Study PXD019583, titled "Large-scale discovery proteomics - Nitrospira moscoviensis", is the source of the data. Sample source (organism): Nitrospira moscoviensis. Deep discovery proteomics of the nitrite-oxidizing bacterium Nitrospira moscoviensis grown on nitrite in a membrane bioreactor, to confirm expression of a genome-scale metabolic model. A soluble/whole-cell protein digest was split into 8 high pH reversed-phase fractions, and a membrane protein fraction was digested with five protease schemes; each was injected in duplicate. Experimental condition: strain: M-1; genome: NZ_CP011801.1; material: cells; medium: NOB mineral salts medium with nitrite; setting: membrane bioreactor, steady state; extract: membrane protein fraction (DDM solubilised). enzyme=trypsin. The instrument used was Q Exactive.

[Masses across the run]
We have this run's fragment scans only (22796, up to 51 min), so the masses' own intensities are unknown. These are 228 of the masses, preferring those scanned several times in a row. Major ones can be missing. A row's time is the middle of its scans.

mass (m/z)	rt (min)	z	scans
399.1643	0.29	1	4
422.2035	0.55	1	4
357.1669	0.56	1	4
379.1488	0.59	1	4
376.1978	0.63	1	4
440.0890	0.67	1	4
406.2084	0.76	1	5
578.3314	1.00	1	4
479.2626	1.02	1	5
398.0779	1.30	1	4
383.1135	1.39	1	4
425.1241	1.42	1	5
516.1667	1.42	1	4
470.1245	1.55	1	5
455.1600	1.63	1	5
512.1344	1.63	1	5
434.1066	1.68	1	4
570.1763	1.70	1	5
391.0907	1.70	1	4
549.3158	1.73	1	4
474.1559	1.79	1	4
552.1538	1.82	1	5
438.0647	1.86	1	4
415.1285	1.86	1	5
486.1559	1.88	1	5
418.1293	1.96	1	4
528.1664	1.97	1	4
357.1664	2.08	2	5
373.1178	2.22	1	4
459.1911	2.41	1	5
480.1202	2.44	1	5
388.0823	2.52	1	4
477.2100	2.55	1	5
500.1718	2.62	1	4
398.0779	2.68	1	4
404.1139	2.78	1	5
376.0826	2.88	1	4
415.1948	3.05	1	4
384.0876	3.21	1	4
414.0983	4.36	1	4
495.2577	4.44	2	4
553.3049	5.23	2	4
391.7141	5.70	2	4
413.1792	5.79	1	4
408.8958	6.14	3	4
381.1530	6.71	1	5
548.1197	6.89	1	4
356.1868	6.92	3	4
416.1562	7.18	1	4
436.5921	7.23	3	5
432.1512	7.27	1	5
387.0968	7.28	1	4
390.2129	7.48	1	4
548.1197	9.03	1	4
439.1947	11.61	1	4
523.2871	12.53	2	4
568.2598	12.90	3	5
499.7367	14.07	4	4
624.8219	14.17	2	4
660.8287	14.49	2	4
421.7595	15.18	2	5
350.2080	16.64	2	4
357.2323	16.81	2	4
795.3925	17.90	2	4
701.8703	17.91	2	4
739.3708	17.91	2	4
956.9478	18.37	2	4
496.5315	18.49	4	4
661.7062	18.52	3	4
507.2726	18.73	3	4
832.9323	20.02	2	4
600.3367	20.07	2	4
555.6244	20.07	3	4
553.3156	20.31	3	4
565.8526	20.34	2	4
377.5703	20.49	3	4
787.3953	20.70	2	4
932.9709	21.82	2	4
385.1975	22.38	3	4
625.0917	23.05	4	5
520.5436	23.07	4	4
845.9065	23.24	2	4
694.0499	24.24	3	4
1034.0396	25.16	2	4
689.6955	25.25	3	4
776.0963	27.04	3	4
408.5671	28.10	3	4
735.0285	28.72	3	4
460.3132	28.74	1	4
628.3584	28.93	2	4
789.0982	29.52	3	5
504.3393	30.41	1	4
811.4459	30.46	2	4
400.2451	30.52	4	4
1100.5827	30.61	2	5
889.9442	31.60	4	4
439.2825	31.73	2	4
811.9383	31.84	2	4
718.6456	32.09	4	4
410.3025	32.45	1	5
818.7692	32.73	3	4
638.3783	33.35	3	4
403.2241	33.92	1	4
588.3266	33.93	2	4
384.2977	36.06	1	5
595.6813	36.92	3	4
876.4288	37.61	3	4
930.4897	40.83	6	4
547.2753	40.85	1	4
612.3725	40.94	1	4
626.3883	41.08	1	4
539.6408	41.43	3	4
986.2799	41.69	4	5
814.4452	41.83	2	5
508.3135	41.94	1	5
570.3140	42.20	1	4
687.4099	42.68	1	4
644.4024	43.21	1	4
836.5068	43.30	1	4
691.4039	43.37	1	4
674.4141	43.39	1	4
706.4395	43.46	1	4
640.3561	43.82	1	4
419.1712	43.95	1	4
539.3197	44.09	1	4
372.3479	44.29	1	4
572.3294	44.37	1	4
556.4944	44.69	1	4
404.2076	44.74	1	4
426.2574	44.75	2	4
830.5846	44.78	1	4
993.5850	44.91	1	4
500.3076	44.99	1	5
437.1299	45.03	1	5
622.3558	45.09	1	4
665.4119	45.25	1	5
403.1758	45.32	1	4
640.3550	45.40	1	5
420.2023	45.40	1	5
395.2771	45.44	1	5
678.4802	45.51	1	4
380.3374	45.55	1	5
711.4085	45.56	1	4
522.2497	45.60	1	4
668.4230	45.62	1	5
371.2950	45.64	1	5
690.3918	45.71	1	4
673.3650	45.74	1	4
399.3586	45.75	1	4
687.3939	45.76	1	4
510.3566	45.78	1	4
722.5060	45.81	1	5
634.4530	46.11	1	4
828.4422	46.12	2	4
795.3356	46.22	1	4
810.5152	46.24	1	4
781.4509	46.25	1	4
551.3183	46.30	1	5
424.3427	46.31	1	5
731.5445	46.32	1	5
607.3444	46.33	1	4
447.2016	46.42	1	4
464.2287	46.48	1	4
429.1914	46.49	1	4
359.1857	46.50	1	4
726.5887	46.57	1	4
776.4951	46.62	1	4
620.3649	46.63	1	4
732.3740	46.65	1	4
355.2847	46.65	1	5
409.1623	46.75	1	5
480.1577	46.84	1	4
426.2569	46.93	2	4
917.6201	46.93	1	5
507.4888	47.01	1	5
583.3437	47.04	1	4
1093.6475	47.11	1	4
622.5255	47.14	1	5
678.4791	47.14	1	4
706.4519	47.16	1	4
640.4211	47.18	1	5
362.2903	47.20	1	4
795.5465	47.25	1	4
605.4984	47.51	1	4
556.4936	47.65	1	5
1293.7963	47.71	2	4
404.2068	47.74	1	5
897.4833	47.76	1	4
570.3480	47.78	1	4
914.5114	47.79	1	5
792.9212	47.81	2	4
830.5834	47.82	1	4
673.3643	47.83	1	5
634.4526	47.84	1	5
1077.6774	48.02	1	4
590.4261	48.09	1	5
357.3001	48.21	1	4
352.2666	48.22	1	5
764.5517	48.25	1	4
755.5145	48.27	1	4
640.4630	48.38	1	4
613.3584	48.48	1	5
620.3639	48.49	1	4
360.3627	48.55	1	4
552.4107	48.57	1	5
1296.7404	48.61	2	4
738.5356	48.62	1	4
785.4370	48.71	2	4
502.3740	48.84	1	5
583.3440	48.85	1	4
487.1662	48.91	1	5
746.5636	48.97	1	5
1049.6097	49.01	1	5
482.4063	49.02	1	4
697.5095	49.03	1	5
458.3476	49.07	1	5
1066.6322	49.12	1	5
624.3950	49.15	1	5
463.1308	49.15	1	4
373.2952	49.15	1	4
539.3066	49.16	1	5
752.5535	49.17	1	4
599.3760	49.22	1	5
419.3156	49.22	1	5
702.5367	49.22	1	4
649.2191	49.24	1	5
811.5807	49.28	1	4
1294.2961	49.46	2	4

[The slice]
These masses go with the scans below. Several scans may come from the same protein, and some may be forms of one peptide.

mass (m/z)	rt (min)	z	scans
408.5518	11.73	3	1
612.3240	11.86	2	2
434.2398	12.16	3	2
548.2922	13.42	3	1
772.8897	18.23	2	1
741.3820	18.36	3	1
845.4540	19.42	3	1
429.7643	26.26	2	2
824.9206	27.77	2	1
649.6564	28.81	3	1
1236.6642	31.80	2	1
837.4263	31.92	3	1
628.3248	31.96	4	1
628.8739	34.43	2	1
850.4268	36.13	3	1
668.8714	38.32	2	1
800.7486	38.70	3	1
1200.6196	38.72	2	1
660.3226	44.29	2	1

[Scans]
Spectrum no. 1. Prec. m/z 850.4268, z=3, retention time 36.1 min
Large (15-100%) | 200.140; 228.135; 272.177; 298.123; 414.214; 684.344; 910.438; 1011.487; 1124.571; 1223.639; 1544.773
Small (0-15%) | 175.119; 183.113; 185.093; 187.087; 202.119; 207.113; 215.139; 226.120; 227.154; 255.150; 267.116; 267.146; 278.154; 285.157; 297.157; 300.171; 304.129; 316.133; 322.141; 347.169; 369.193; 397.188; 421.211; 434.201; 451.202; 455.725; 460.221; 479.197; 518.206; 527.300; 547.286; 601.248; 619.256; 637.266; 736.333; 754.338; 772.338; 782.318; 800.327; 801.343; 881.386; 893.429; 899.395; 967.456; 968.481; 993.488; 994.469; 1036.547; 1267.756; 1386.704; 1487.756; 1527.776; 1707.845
Labelled peaks:
* 175.119 = y1 +R
* 347.169 = y3 +GD
* 434.201 = y4 +S
* 547.286 = y5 +L
* 684.344 = y6 +H
* 910.438 = y8 +PE
* 455.725 = y8 2+
* 1011.487 = y9 +T
* 1124.571 = y10 +I
* 1223.639 = y11 +V
* 1386.704 = y12 +Y
* 1487.756 = y13 +T
* 1544.773 = y14 +G
* 1707.845 = y15 +Y
* 228.135 = b2 +NI
* 414.214 = b3 +W
* 527.300 = b4 +I
* 994.469 = y9-NH3
* 397.188 = b3-NH3
* 200.140 = a2
* 185.093 = internal PS
* 215.139 = internal IT
* 272.177 = internal IW-CO
* 298.123 = internal PSM-H2O
* 300.171 = internal IW
* 304.129 = internal YGT-H2O
* 316.133 = internal PSM
* 322.141 = internal YGT
* 421.211 = internal GTYV
* 479.197 = internal PSMY
* 637.266 = internal PSMYGT
ID: NIWIPSMYGTYVITPEHLSGDR, probability 0.99
Protein: Uncharacterized protein (NITMOv2_0186, A0A0K2G6M7)

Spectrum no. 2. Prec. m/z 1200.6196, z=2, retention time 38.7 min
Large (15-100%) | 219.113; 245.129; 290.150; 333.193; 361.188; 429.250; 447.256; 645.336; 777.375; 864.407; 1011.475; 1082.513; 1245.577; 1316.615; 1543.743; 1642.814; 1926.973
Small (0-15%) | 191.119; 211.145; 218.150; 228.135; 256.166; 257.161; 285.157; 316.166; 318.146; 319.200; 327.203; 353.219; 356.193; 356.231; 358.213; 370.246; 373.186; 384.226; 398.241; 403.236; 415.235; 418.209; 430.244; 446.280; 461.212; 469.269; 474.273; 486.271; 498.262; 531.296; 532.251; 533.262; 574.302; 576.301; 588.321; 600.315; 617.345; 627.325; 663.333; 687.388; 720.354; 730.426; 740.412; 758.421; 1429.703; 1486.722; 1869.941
Labelled peaks:
* 218.150 = y2 +AK
* 319.200 = y3 +T
* 447.256 = y4 +Q
* 576.301 = y5 +E
* 663.333 = y6 +S
* 720.354 = y7 +G
* 777.375 = y8 +G
* 864.407 = y9 +S
* 1011.475 = y10 +F
* 1082.513 = y11 +A
* 1245.577 = y12 +Y
* 1316.615 = y13 +A
* 1429.703 = y14 +L
* 1486.722 = y15 +G
* 1543.743 = y16 +G
* 1642.814 = y17 +V
* 1869.941 = y20 +GGI
* 1926.973 = y21 +G
* 290.150 = b3 +AAF
* 361.188 = b4 +A
* 474.273 = b5 +I
* 531.296 = b6 +G
* 588.321 = b7 +G
* 645.336 = b8 +G
* 758.421 = b9 +I
* 429.250 = y4-H2O
* 627.325 = b8-H2O
* 740.412 = b9-H2O
* 333.193 = a4
* 446.280 = a5
* 617.345 = a8
* 730.426 = a9
* 191.119 = internal AF-CO
* 219.113 = internal AF
* 228.135 = internal IGG
* 285.157 = internal IGGG
* 327.203 = internal GGIV
* 403.236 = internal AFAI
ID: AAFAIGGGIVGGLAYAFSGGSEQTAK, probability 0.99
Protein: Uncharacterized protein (NITMOv2_0186, A0A0K2G6M7)

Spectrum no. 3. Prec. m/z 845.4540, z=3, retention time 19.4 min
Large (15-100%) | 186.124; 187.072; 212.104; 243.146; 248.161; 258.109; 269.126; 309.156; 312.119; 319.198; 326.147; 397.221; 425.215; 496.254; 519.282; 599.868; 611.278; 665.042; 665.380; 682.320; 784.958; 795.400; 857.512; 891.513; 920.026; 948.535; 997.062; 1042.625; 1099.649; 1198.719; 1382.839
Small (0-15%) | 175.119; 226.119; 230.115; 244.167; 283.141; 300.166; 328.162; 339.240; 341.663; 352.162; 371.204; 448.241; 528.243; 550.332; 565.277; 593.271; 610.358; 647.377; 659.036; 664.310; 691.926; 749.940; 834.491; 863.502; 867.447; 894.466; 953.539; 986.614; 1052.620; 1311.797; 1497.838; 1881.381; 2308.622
Labelled peaks: nothing assigned
ID: no peptide assigned

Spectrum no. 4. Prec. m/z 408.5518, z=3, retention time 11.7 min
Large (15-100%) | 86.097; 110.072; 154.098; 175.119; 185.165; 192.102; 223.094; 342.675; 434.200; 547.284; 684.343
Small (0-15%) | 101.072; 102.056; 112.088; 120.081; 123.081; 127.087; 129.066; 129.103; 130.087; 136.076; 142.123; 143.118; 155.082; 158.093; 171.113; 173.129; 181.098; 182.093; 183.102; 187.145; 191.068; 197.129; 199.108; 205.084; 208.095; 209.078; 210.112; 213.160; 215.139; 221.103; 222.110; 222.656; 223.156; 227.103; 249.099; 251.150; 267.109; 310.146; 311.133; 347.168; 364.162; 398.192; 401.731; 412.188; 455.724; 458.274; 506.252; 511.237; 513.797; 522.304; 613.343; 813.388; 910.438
Against scan 1, this peptide measures about 1325.62 Da lighter. Shared peaks include that scan's y1, y3, y4, y5, y6, y8 and y8 2+.
Labelled peaks:
* 175.119 = y1 +R
* 347.168 = y3 +GD
* 434.200 = y4 +S
* 547.284 = y5 +L
* 684.343 = y6 +H
* 342.675 = y6 2+
* 813.388 = y7 +E
* 910.438 = y8 +P
* 455.724 = y8 2+
* 506.252 = y9 2+ +T
* 213.160 = b2 +VI
* 158.093 = y1-NH3
* 398.192 = y7-H2O 2+
* 185.165 = a2
* 171.113 = internal TP-CO
* 181.098 = internal TP-H2O
* 187.145 = internal IT-CO
* 197.129 = internal IT-H2O
* 199.108 = internal TP
* 215.139 = internal IT
* 223.156 = internal HL-CO
* 227.103 = internal PE
* 249.099 = internal EH-H2O
* 251.150 = internal HL
* 267.109 = internal EH
* 364.162 = internal PEH
* 86.097 = imm(L/I)
* 102.056 = imm(E)
* 110.072 = imm(H)
* 112.088 = imm(R-NH3)
ID: VITPEHLSGDR, probability 0.99
Protein: Uncharacterized protein (NITMOv2_0186, A0A0K2G6M7)

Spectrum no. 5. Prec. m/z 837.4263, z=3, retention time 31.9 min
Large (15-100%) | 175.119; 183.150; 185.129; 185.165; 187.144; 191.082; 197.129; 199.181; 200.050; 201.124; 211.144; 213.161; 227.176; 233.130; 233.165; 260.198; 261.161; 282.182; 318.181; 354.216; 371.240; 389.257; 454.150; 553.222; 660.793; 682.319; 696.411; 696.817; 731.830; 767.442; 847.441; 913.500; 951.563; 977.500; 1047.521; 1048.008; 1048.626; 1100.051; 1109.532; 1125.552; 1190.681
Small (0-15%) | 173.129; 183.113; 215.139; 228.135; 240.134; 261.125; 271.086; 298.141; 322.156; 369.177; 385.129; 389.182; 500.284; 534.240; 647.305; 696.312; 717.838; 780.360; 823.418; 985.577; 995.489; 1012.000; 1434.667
Labelled peaks:
* 175.119 = y1 +R
* 371.240 = y3 +PV
* 500.284 = y4 +E
* 696.411 = y6 +PV
* 767.442 = y7 +A
* 951.563 = y9 +LA
* 1048.626 = y10 +P
* 1190.681 = y12 +AA
* 847.441 = y17 2+
* 1012.000 = y20 2+ +AEE
* 1047.521 = y21 2+ +A
* 1125.552 = y23 2+ +GV
* 261.161 = b2 +FL
* 318.181 = b3 +G
* 354.216 = y3-NH3
* 233.165 = a2
* 183.150 = internal PL-CO
* 185.129 = internal LA
* 197.129 = internal PV
* 211.144 = internal PL
* 228.135 = internal GVA
* 240.134 = internal APA
* 282.182 = internal APL
* 298.141 = internal EPA
ID: FLGVAAEEPAPAEAAPLAAPVEPVR + a calcium ion in place of two protons (+37.947 Da) (site open), probability 0.90
Protein: Uncharacterized protein (NITMOv2_0186, A0A0K2G6M7)

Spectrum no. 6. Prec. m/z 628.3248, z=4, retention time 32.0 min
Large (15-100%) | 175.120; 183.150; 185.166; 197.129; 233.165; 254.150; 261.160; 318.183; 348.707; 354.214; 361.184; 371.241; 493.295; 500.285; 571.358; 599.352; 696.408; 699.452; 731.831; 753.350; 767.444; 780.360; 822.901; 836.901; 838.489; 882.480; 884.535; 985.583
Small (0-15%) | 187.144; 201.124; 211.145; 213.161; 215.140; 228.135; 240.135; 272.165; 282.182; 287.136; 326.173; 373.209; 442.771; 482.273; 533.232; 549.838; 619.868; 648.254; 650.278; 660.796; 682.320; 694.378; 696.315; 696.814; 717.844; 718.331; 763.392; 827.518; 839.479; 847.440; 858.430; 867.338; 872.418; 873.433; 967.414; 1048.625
The same neutral mass as scan 5, in a different charge state and at about the same time. A modification may sit on another residue here, which would move the fragments between the two sites. Recurring here: that scan's b3, y1, y3, y4, y6, y7, y10 and y17 2+.
Labelled peaks:
* 175.120 = y1 +R
* 371.241 = y3 +PV
* 500.285 = y4 +E
* 599.352 = y5 +V
* 696.408 = y6 +P
* 348.707 = y6 2+
* 767.444 = y7 +A
* 838.489 = y8 +A
* 1048.625 = y10 +PL
* 763.392 = y15 2+
* 847.440 = y17 2+ +PA
* 261.160 = b2 +FL
* 318.183 = b3 +G
* 354.214 = y3-NH3
* 482.273 = y4-H2O
* 233.165 = a2
* 228.135 = internal GVA
* 240.135 = internal APA
* 282.182 = internal APL
* 326.173 = internal PVE
ID: FLGVAAEEPAPAEAAPLAAPVEPVR plus a potassium ion in place of a proton (+37.956 Da), site not determined, probability 0.90
Protein: Uncharacterized protein (NITMOv2_0186, A0A0K2G6M7)

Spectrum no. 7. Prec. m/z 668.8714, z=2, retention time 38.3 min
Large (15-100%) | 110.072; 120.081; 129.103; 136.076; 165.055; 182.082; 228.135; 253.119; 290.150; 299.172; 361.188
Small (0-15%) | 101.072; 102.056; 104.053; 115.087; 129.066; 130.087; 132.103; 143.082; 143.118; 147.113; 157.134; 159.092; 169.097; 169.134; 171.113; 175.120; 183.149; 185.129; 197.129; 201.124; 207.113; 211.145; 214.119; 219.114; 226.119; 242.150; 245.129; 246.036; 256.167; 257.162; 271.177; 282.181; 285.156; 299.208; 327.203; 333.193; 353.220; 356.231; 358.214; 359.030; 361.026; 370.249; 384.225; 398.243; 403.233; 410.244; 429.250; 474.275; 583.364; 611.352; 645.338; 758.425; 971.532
Relative to scan 2, this peptide measures about 1063.50 Da lighter. Recurring here: scan 2's b3, b4, b5, b8 and b9. Moved by the same mass: scan 2's y12 to 182.082 (y1 here), y13 to 253.119 (y2 here).
Labelled peaks:
* 182.082 = y1 +Y
* 253.119 = y2 +A
* 143.082 = b2 +AA
* 290.150 = b3 +F
* 361.188 = b4 +A
* 474.275 = b5 +I
* 645.338 = b8 +GGG
* 758.425 = b9 +I
* 971.532 = b12 +VGG
* 115.087 = a2
* 333.193 = a4
* 143.118 = internal IG-CO
* 157.134 = internal AI-CO
* 171.113 = internal IG
* 185.129 = internal AI
* 214.119 = internal VGG
* 219.114 = internal AF
* 228.135 = internal IGG
* 242.150 = internal AIG
* 285.156 = internal IGGG
* 299.172 = internal AIGG
* 327.203 = internal GGIV
* 403.233 = internal AFAI
* 120.081 = imm(F)
* 136.076 = imm(Y)
ID: AAFAIGGGIVGGLAY, probability 0.99
Protein: Uncharacterized protein (NITMOv2_0186, A0A0K2G6M7)

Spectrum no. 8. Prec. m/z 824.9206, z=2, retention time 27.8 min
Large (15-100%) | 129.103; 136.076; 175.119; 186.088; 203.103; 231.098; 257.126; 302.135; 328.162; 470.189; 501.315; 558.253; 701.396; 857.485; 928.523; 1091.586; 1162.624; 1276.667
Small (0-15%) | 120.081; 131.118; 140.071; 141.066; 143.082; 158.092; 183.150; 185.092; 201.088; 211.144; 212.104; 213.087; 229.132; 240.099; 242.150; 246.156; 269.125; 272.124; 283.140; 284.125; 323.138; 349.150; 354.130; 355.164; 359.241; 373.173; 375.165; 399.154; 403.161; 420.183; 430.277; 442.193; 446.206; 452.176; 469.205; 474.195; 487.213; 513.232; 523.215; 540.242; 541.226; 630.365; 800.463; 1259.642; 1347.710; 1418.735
Labelled peaks:
* 175.119 = y1 +R
* 246.156 = y2 +A
* 359.241 = y3 +L
* 430.277 = y4 +A
* 501.315 = y5 +A
* 701.396 = y7 +AE
* 800.463 = y8 +V
* 857.485 = y9 +G
* 928.523 = y10 +A
* 1091.586 = y11 +Y
* 1162.624 = y12 +A
* 1276.667 = y13 +N
* 1347.710 = y14 +A
* 1418.735 = y15 +A
* 231.098 = b2 +TE
* 302.135 = b3 +A
* 373.173 = b4 +A
* 487.213 = b5 +N
* 558.253 = b6 +A
* 158.092 = y1-NH3
* 229.132 = y2-NH3
* 1259.642 = y13-NH3
* 213.087 = b2-H2O
* 284.125 = b3-H2O
* 355.164 = b4-H2O
* 469.205 = b5-H2O
* 470.189 = b5-NH3
* 540.242 = b6-H2O
* 541.226 = b6-NH3
* 203.103 = a2
* 143.082 = internal AA
* 186.088 = internal AN
* 201.088 = internal EA
* 257.126 = internal AAN
* 272.124 = internal EAA
* 328.162 = internal AANA
* 349.150 = internal NAY
* 136.076 = imm(Y)
ID: TEAANAYAGVAEAALAR, probability 0.99
Protein: Putative Small-conductance mechanosensitive channel MscS (NITMOv2_2519, A0A0K2GEC1)

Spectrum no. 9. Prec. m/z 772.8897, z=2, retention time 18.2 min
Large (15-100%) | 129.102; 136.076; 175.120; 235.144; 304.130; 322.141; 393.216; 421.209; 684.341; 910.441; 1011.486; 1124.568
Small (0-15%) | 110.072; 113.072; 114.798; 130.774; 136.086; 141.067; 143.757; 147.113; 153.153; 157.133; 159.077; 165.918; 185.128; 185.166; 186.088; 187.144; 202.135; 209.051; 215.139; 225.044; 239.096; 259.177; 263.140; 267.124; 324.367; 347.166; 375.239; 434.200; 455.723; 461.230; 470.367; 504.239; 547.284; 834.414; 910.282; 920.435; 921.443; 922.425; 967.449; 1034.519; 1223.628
Compared with scan 4, the neutral mass is about 321.13 Da heavier. Shared peaks include scan 4's y1, y3, y4, y5, y6, y8 and y8 2+.
Labelled peaks:
* 175.120 = y1 +R
* 347.166 = y3 +GD
* 434.200 = y4 +S
* 547.284 = y5 +L
* 684.341 = y6 +H
* 910.441 = y8 +PE
* 455.723 = y8 2+
* 1011.486 = y9 +T
* 1124.568 = y10 +I
* 1223.628 = y11 +V
* 159.077 = b2 +GT
* 322.141 = b3 +Y
* 421.209 = b4 +V
* 141.067 = b2-H2O
* 304.130 = b3-H2O
* 393.216 = a4
* 187.144 = internal IT-CO
* 215.139 = internal IT
* 235.144 = internal YV-CO
* 263.140 = internal YV
* 110.072 = imm(H)
* 136.076 = imm(Y)
ID: GTYVITPEHLSGDR, probability 0.99
Protein: Uncharacterized protein (NITMOv2_0186, A0A0K2G6M7)

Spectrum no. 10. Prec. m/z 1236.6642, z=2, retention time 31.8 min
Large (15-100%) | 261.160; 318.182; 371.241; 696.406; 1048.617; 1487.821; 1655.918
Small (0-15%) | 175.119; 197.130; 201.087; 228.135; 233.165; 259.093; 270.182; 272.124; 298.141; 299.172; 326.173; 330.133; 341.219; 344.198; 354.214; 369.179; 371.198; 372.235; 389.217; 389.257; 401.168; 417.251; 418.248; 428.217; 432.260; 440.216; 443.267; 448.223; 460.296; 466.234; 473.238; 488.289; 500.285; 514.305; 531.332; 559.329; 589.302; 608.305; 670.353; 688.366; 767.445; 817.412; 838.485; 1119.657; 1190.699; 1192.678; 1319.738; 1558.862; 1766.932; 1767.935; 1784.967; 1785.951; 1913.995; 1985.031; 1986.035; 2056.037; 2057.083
Compared with scan 5, the neutral mass is about 37.94 Da lighter. The peaks in common include scan 5's b3, y1, y3, y4, y6, y7, y10 and y12.
Labelled peaks:
* 175.119 = y1 +R
* 371.241 = y3 +PV
* 500.285 = y4 +E
* 696.406 = y6 +PV
* 767.445 = y7 +A
* 838.485 = y8 +A
* 1048.617 = y10 +PL
* 1119.657 = y11 +A
* 1190.699 = y12 +A
* 1319.738 = y13 +E
* 1487.821 = y15 +PA
* 1558.862 = y16 +A
* 1655.918 = y17 +P
* 1784.967 = y18 +E
* 1913.995 = y19 +E
* 1985.031 = y20 +A
* 261.160 = b2 +FL
* 318.182 = b3 +G
* 417.251 = b4 +V
* 488.289 = b5 +A
* 559.329 = b6 +A
* 688.366 = b7 +E
* 817.412 = b8 +E
* 354.214 = y3-NH3
* 1766.932 = y18-H2O
* 1767.935 = y18-NH3
* 670.353 = b7-H2O
* 233.165 = a2
* 389.257 = a4
* 460.296 = a5
* 531.332 = a6
* 197.130 = internal PV
* 201.087 = internal AE
* 228.135 = internal GVA
* 259.093 = internal EE
* 270.182 = internal LGV
* 272.124 = internal AAE
* 298.141 = internal EPA
* 299.172 = internal GVAA
* 326.173 = internal PVE
* 330.133 = internal AEE
* 341.219 = internal LGVA
* 369.179 = internal APAE
* 401.168 = internal AAEE
* 440.216 = internal PAEAA
* 466.234 = internal PAPAE
* 1986.035 = y20 isotope
ID: FLGVAAEEPAPAEAAPLAAPVEPVR, probability 0.99
Protein: Uncharacterized protein (NITMOv2_0186, A0A0K2G6M7)

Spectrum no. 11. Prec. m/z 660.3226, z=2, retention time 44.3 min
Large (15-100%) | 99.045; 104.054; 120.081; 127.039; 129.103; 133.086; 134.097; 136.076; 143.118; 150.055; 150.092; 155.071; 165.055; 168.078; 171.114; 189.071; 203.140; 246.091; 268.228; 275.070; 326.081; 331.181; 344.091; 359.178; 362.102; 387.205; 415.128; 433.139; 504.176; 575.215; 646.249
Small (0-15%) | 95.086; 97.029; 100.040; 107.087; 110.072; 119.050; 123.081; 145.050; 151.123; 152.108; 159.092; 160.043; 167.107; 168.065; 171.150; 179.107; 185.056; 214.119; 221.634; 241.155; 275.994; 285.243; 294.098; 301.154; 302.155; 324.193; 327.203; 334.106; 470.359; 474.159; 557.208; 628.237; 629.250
Labelled peaks: nothing assigned
ID: no reliable match

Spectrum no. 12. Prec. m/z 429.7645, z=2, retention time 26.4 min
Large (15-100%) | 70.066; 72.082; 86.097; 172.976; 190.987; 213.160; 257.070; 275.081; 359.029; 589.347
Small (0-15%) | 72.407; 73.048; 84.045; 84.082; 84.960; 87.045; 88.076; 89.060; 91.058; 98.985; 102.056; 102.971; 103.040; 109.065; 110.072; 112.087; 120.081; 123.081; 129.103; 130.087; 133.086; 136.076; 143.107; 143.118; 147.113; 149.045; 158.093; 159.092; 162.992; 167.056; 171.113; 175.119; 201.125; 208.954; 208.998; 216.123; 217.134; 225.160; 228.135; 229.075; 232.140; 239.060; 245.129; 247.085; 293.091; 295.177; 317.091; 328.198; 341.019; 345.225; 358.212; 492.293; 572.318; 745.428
Labelled peaks:
* 175.119 = y1 +R
* 232.140 = y2 +G
* 345.225 = y3 +L
* 492.293 = y4 +F
* 589.347 = y5 +P
* 295.177 = y5 2+
* 171.113 = b2 +LG
* 158.093 = y1-NH3
* 328.198 = y3-NH3
* 572.318 = y5-NH3
* 143.118 = a2
* 217.134 = internal PF-CO
* 245.129 = internal PF
* 358.212 = internal PFL
* 70.066 = imm(P)
* 72.082 = imm(V)
* 86.097 = imm(L/I)
* 112.087 = imm(R-NH3)
* 120.081 = imm(F)
ID: LGVPFLGR, probability 0.99
Protein: Iron-sulfur cluster carrier protein (mrp, A0A0K2GD16)

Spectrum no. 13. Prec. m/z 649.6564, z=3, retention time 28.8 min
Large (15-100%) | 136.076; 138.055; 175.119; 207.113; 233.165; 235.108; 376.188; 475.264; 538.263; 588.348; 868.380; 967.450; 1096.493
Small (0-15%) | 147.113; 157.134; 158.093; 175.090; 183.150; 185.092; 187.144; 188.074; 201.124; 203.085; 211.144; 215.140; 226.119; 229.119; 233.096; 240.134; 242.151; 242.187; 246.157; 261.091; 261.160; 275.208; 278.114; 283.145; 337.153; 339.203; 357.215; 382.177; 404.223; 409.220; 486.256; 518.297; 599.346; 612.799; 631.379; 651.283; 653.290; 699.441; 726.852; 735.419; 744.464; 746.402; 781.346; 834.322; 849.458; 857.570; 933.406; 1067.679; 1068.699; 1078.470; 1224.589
Labelled peaks:
* 175.119 = y1 +R
* 246.157 = y2 +A
* 409.220 = y3 +Y
* 538.263 = y4 +E
* 653.290 = y5 +D
* 781.346 = y6 +Q
* 868.380 = y7 +S
* 967.450 = y8 +V
* 1096.493 = y9 +E
* 1224.589 = y10 +K
* 612.799 = y10 2+
* 726.852 = y12 2+ +DL
* 235.108 = b2 +AY
* 382.177 = b3 +F
* 158.093 = y1-NH3
* 207.113 = a2
* 201.124 = internal ID-CO
* 229.119 = internal ID
* 233.165 = internal FI-CO
* 242.187 = internal LK
* 261.160 = internal FI
* 357.215 = internal DLK
* 376.188 = internal FID
* 486.256 = internal DLKE
* 136.076 = imm(Y)
ID: AYFIDLKEVSQDEYAR, probability 0.99
Protein: Sulfatase-modifying factor enzyme-like domain-containing protein (NITMOv2_3647, A0A0K2GGS3)

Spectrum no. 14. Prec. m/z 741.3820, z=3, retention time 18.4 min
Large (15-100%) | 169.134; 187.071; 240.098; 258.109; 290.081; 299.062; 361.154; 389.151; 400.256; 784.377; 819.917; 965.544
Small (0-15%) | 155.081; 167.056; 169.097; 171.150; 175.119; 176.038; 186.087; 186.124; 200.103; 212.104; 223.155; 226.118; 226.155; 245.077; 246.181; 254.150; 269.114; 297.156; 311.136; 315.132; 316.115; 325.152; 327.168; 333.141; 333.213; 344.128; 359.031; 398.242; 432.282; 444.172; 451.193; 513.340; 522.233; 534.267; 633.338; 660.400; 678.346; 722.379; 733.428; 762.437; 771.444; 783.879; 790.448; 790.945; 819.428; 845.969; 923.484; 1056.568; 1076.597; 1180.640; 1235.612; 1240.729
Labelled peaks:
* 246.181 = y2 +VK
* 400.256 = y4 +PG
* 513.340 = y5 +I
* 1240.729 = y12
* 733.428 = y14 2+ +PQ
* 790.448 = y16 2+ +GG
* 187.071 = b2 +AD
* 316.115 = b3 +E
* 444.172 = b4 +Q
* 845.969 = y17-NH3 2+
* 212.104 = internal GGP
* 254.150 = internal PGV
* 297.156 = internal PQA
* 790.945 = y16 2+ isotope
ID: ADEQAQGGPQAQGKETLIPGVK, probability 0.90
Protein: Iron-sulfur cluster carrier protein (mrp, A0A0K2GD16)

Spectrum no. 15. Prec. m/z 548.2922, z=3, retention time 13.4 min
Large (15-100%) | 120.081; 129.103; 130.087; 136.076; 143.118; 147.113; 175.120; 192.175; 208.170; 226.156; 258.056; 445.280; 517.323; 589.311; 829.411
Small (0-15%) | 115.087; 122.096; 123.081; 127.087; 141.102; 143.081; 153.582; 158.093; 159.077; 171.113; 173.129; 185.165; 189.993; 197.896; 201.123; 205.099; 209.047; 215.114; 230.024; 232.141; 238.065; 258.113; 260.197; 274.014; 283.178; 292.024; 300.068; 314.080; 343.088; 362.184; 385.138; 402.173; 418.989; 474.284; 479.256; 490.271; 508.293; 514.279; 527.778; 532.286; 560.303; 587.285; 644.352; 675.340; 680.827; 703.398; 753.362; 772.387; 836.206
Labelled peaks:
* 147.113 = y1 +K
* 260.197 = y2 +L
* 445.280 = y4 +GQ
* 560.303 = y5 +D
* 675.340 = y6 +D
* 772.387 = y7 +P
* 829.411 = y8 +G
* 479.256 = y9 2+ +K
* 527.778 = y10 2+ +P
* 171.113 = b2 +AV
* 474.284 = b4 +FR
* 589.311 = b5 +D
* 129.103 = y1-H2O
* 130.087 = y1-NH3
* 143.118 = a2
* 283.178 = internal PKG
* 385.138 = internal GPDD
* 120.081 = imm(F)
ID: AVFRDPKGPDDGQLK, probability 0.99
Protein: Sulfatase-modifying factor enzyme-like domain-containing protein (NITMOv2_3647, A0A0K2GGS3)

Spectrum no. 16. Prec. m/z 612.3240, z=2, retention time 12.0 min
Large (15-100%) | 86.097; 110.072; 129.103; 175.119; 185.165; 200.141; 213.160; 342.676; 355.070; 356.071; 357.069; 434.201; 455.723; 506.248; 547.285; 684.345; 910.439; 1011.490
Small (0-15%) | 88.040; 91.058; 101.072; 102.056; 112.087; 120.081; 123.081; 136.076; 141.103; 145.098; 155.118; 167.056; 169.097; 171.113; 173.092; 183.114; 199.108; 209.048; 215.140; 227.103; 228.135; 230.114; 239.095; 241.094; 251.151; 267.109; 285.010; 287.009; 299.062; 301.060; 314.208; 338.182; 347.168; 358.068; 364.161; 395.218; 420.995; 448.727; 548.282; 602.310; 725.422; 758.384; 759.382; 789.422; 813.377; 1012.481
The same neutral mass as scan 4, at another charge and at about the same time. Recurring here: scan 4's y3, y4, y5, y6, y6 2+, y8, y8 2+ and y9 2+.
Labelled peaks:
* 175.119 = y1 +R
* 347.168 = y3 +GD
* 434.201 = y4 +S
* 547.285 = y5 +L
* 684.345 = y6 +H
* 342.676 = y6 2+
* 910.439 = y8 +PE
* 455.723 = y8 2+
* 1011.490 = y9 +T
* 506.248 = y9 2+
* 213.160 = b2 +VI
* 314.208 = b3 +T
* 185.165 = a2
* 171.113 = internal TP-CO
* 199.108 = internal TP
* 215.140 = internal IT
* 227.103 = internal PE
* 251.151 = internal HL
* 267.109 = internal EH
* 338.182 = internal HLS
* 364.161 = internal PEH
* 86.097 = imm(L/I)
* 88.040 = imm(D)
* 102.056 = imm(E)
* 110.072 = imm(H)
* 112.087 = imm(R-NH3)
ID: VITPEHLSGDR, probability 0.99
Protein: Uncharacterized protein (NITMOv2_0186, A0A0K2G6M7)

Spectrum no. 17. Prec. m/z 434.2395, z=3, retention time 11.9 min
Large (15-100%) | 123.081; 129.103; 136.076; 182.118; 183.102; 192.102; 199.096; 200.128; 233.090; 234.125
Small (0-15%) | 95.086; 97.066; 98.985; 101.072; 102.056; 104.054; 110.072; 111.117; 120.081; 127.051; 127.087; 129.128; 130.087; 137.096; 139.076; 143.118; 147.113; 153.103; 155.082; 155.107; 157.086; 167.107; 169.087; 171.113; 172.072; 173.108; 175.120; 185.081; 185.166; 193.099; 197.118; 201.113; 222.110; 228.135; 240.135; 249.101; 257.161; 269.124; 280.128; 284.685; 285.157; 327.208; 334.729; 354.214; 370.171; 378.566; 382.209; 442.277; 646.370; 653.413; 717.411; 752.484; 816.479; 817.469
Labelled peaks: nothing assigned
ID: not identified

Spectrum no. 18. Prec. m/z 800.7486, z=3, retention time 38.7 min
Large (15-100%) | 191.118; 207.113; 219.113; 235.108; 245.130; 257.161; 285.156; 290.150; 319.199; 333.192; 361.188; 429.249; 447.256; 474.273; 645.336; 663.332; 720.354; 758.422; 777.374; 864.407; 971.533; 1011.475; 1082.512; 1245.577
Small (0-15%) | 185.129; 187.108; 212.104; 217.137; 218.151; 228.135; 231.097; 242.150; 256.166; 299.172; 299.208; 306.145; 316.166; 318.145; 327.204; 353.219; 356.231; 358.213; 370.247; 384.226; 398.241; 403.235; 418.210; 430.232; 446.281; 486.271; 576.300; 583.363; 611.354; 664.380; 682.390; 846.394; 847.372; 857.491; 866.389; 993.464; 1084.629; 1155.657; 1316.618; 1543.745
Same neutral mass as scan 2, at another charge and at about the same time. Shared peaks include scan 2's y7, y8, y9, y10, y11, y12, y13 and y16.
Labelled peaks:
* 218.151 = y2 +AK
* 319.199 = y3 +T
* 447.256 = y4 +Q
* 576.300 = y5 +E
* 663.332 = y6 +S
* 720.354 = y7 +G
* 777.374 = y8 +G
* 864.407 = y9 +S
* 1011.475 = y10 +F
* 1082.512 = y11 +A
* 1245.577 = y12 +Y
* 1316.618 = y13 +A
* 1543.745 = y16 +GGL
* 290.150 = b3 +AAF
* 361.188 = b4 +A
* 474.273 = b5 +I
* 645.336 = b8 +GGG
* 758.422 = b9 +I
* 857.491 = b10 +V
* 971.533 = b12 +GG
* 1155.657 = b14 +LA
* 429.249 = y4-H2O
* 430.232 = y4-NH3
* 846.394 = y9-H2O
* 993.464 = y10-H2O
* 333.192 = a4
* 185.129 = internal AI
* 191.118 = internal AF-CO
* 207.113 = internal AY-CO
* 219.113 = internal AF
* 228.135 = internal IGG
* 235.108 = internal AY
* 242.150 = internal AIG
* 285.156 = internal IGGG
* 299.172 = internal AIGG
* 306.145 = internal AYA
* 327.204 = internal GGIV
* 403.235 = internal AFAI
ID: AAFAIGGGIVGGLAYAFSGGSEQTAK, probability 0.99
Protein: Uncharacterized protein (NITMOv2_0186, A0A0K2G6M7)

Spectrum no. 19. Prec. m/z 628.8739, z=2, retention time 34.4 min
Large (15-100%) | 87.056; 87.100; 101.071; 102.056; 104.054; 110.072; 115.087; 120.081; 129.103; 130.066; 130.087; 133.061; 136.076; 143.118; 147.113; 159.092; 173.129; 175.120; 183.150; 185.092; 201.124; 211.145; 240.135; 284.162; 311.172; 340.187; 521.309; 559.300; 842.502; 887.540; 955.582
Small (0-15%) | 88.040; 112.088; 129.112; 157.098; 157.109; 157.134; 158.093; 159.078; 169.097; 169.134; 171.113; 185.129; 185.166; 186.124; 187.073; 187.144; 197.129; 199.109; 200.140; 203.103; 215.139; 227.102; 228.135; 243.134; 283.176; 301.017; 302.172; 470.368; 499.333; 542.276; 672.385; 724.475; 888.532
Labelled peaks:
* 175.120 = y1 +R
* 559.300 = y4 +PWT
* 672.385 = y5 +L
* 955.582 = y8 +LGI
* 203.103 = b2 +TT
* 302.172 = b3 +V
* 157.109 = y1-H2O
* 158.093 = y1-NH3
* 542.276 = y4-NH3
* 185.092 = b2-H2O
* 284.162 = b3-H2O
* 112.088 = imm(R-NH3)
* 159.092 = imm(W)
ID: TTVLGILPWTR, probability 0.99
Protein: Putative Small-conductance mechanosensitive channel MscS (NITMOv2_2519, A0A0K2GEC1)

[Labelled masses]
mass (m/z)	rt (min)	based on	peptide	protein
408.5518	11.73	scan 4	VITPEHLSGDR	Uncharacterized protein (A0A0K2G6M7)
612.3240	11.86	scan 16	VITPEHLSGDR	Uncharacterized protein (A0A0K2G6M7)
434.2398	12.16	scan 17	unlabelled	-
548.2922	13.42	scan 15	AVFRDPKGPDDGQLK	Sulfatase-modifying factor enzyme-like domain-containing protein (A0A0K2GGS3)
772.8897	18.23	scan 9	GTYVITPEHLSGDR	Uncharacterized protein (A0A0K2G6M7)
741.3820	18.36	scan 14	ADEQAQGGPQAQGKETLIPGVK	mrp
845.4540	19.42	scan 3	unlabelled	-
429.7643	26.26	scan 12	LGVPFLGR	mrp
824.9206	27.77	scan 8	TEAANAYAGVAEAALAR	Putative Small-conductance mechanosensitive channel MscS (A0A0K2GEC1)
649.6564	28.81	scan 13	AYFIDLKEVSQDEYAR	Sulfatase-modifying factor enzyme-like domain-containing protein (A0A0K2GGS3)
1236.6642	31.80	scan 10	FLGVAAEEPAPAEAAPLAAPVEPVR	Uncharacterized protein (A0A0K2G6M7)
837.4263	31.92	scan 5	FLGVAAEEPAPAEAAPLAAPVEPVR + a calcium ion in place of two protons (+37.947 Da) (site open)	Uncharacterized protein (A0A0K2G6M7)
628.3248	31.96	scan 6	FLGVAAEEPAPAEAAPLAAPVEPVR and a potassium ion in place of a proton (+37.956 Da), position not fixed by the fragments	Uncharacterized protein (A0A0K2G6M7)
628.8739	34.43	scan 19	TTVLGILPWTR	Putative Small-conductance mechanosensitive channel MscS (A0A0K2GEC1)
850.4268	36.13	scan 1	NIWIPSMYGTYVITPEHLSGDR	Uncharacterized protein (A0A0K2G6M7)
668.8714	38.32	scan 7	AAFAIGGGIVGGLAY	Uncharacterized protein (A0A0K2G6M7)
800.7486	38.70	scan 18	AAFAIGGGIVGGLAYAFSGGSEQTAK	Uncharacterized protein (A0A0K2G6M7)
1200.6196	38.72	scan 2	AAFAIGGGIVGGLAYAFSGGSEQTAK	Uncharacterized protein (A0A0K2G6M7)
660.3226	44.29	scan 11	unlabelled	-

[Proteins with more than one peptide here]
- Scans 1, 2, 4, 5, 6, 7, 9, 10, 16 and 18: 6 peptides of Uncharacterized protein (NITMOv2_0186, A0A0K2G6M7). These scans cover residues 64-111 and 115-139 of its 139 residues.
- Scans 8 and 19: 2 peptides of Putative Small-conductance mechanosensitive channel MscS (NITMOv2_2519, A0A0K2GEC1). These scans cover residues 116-132 and 223-233 of its 554 residues.
- Scans 12 and 14: 2 peptides of Iron-sulfur cluster carrier protein (mrp, A0A0K2GD16). These scans cover residues 2-23 and 219-226 of its 290 residues.
- Scans 13 and 15: 2 peptides of Sulfatase-modifying factor enzyme-like domain-containing protein (NITMOv2_3647, A0A0K2GGS3). These scans cover residues 101-116 and 243-257 of its 304 residues.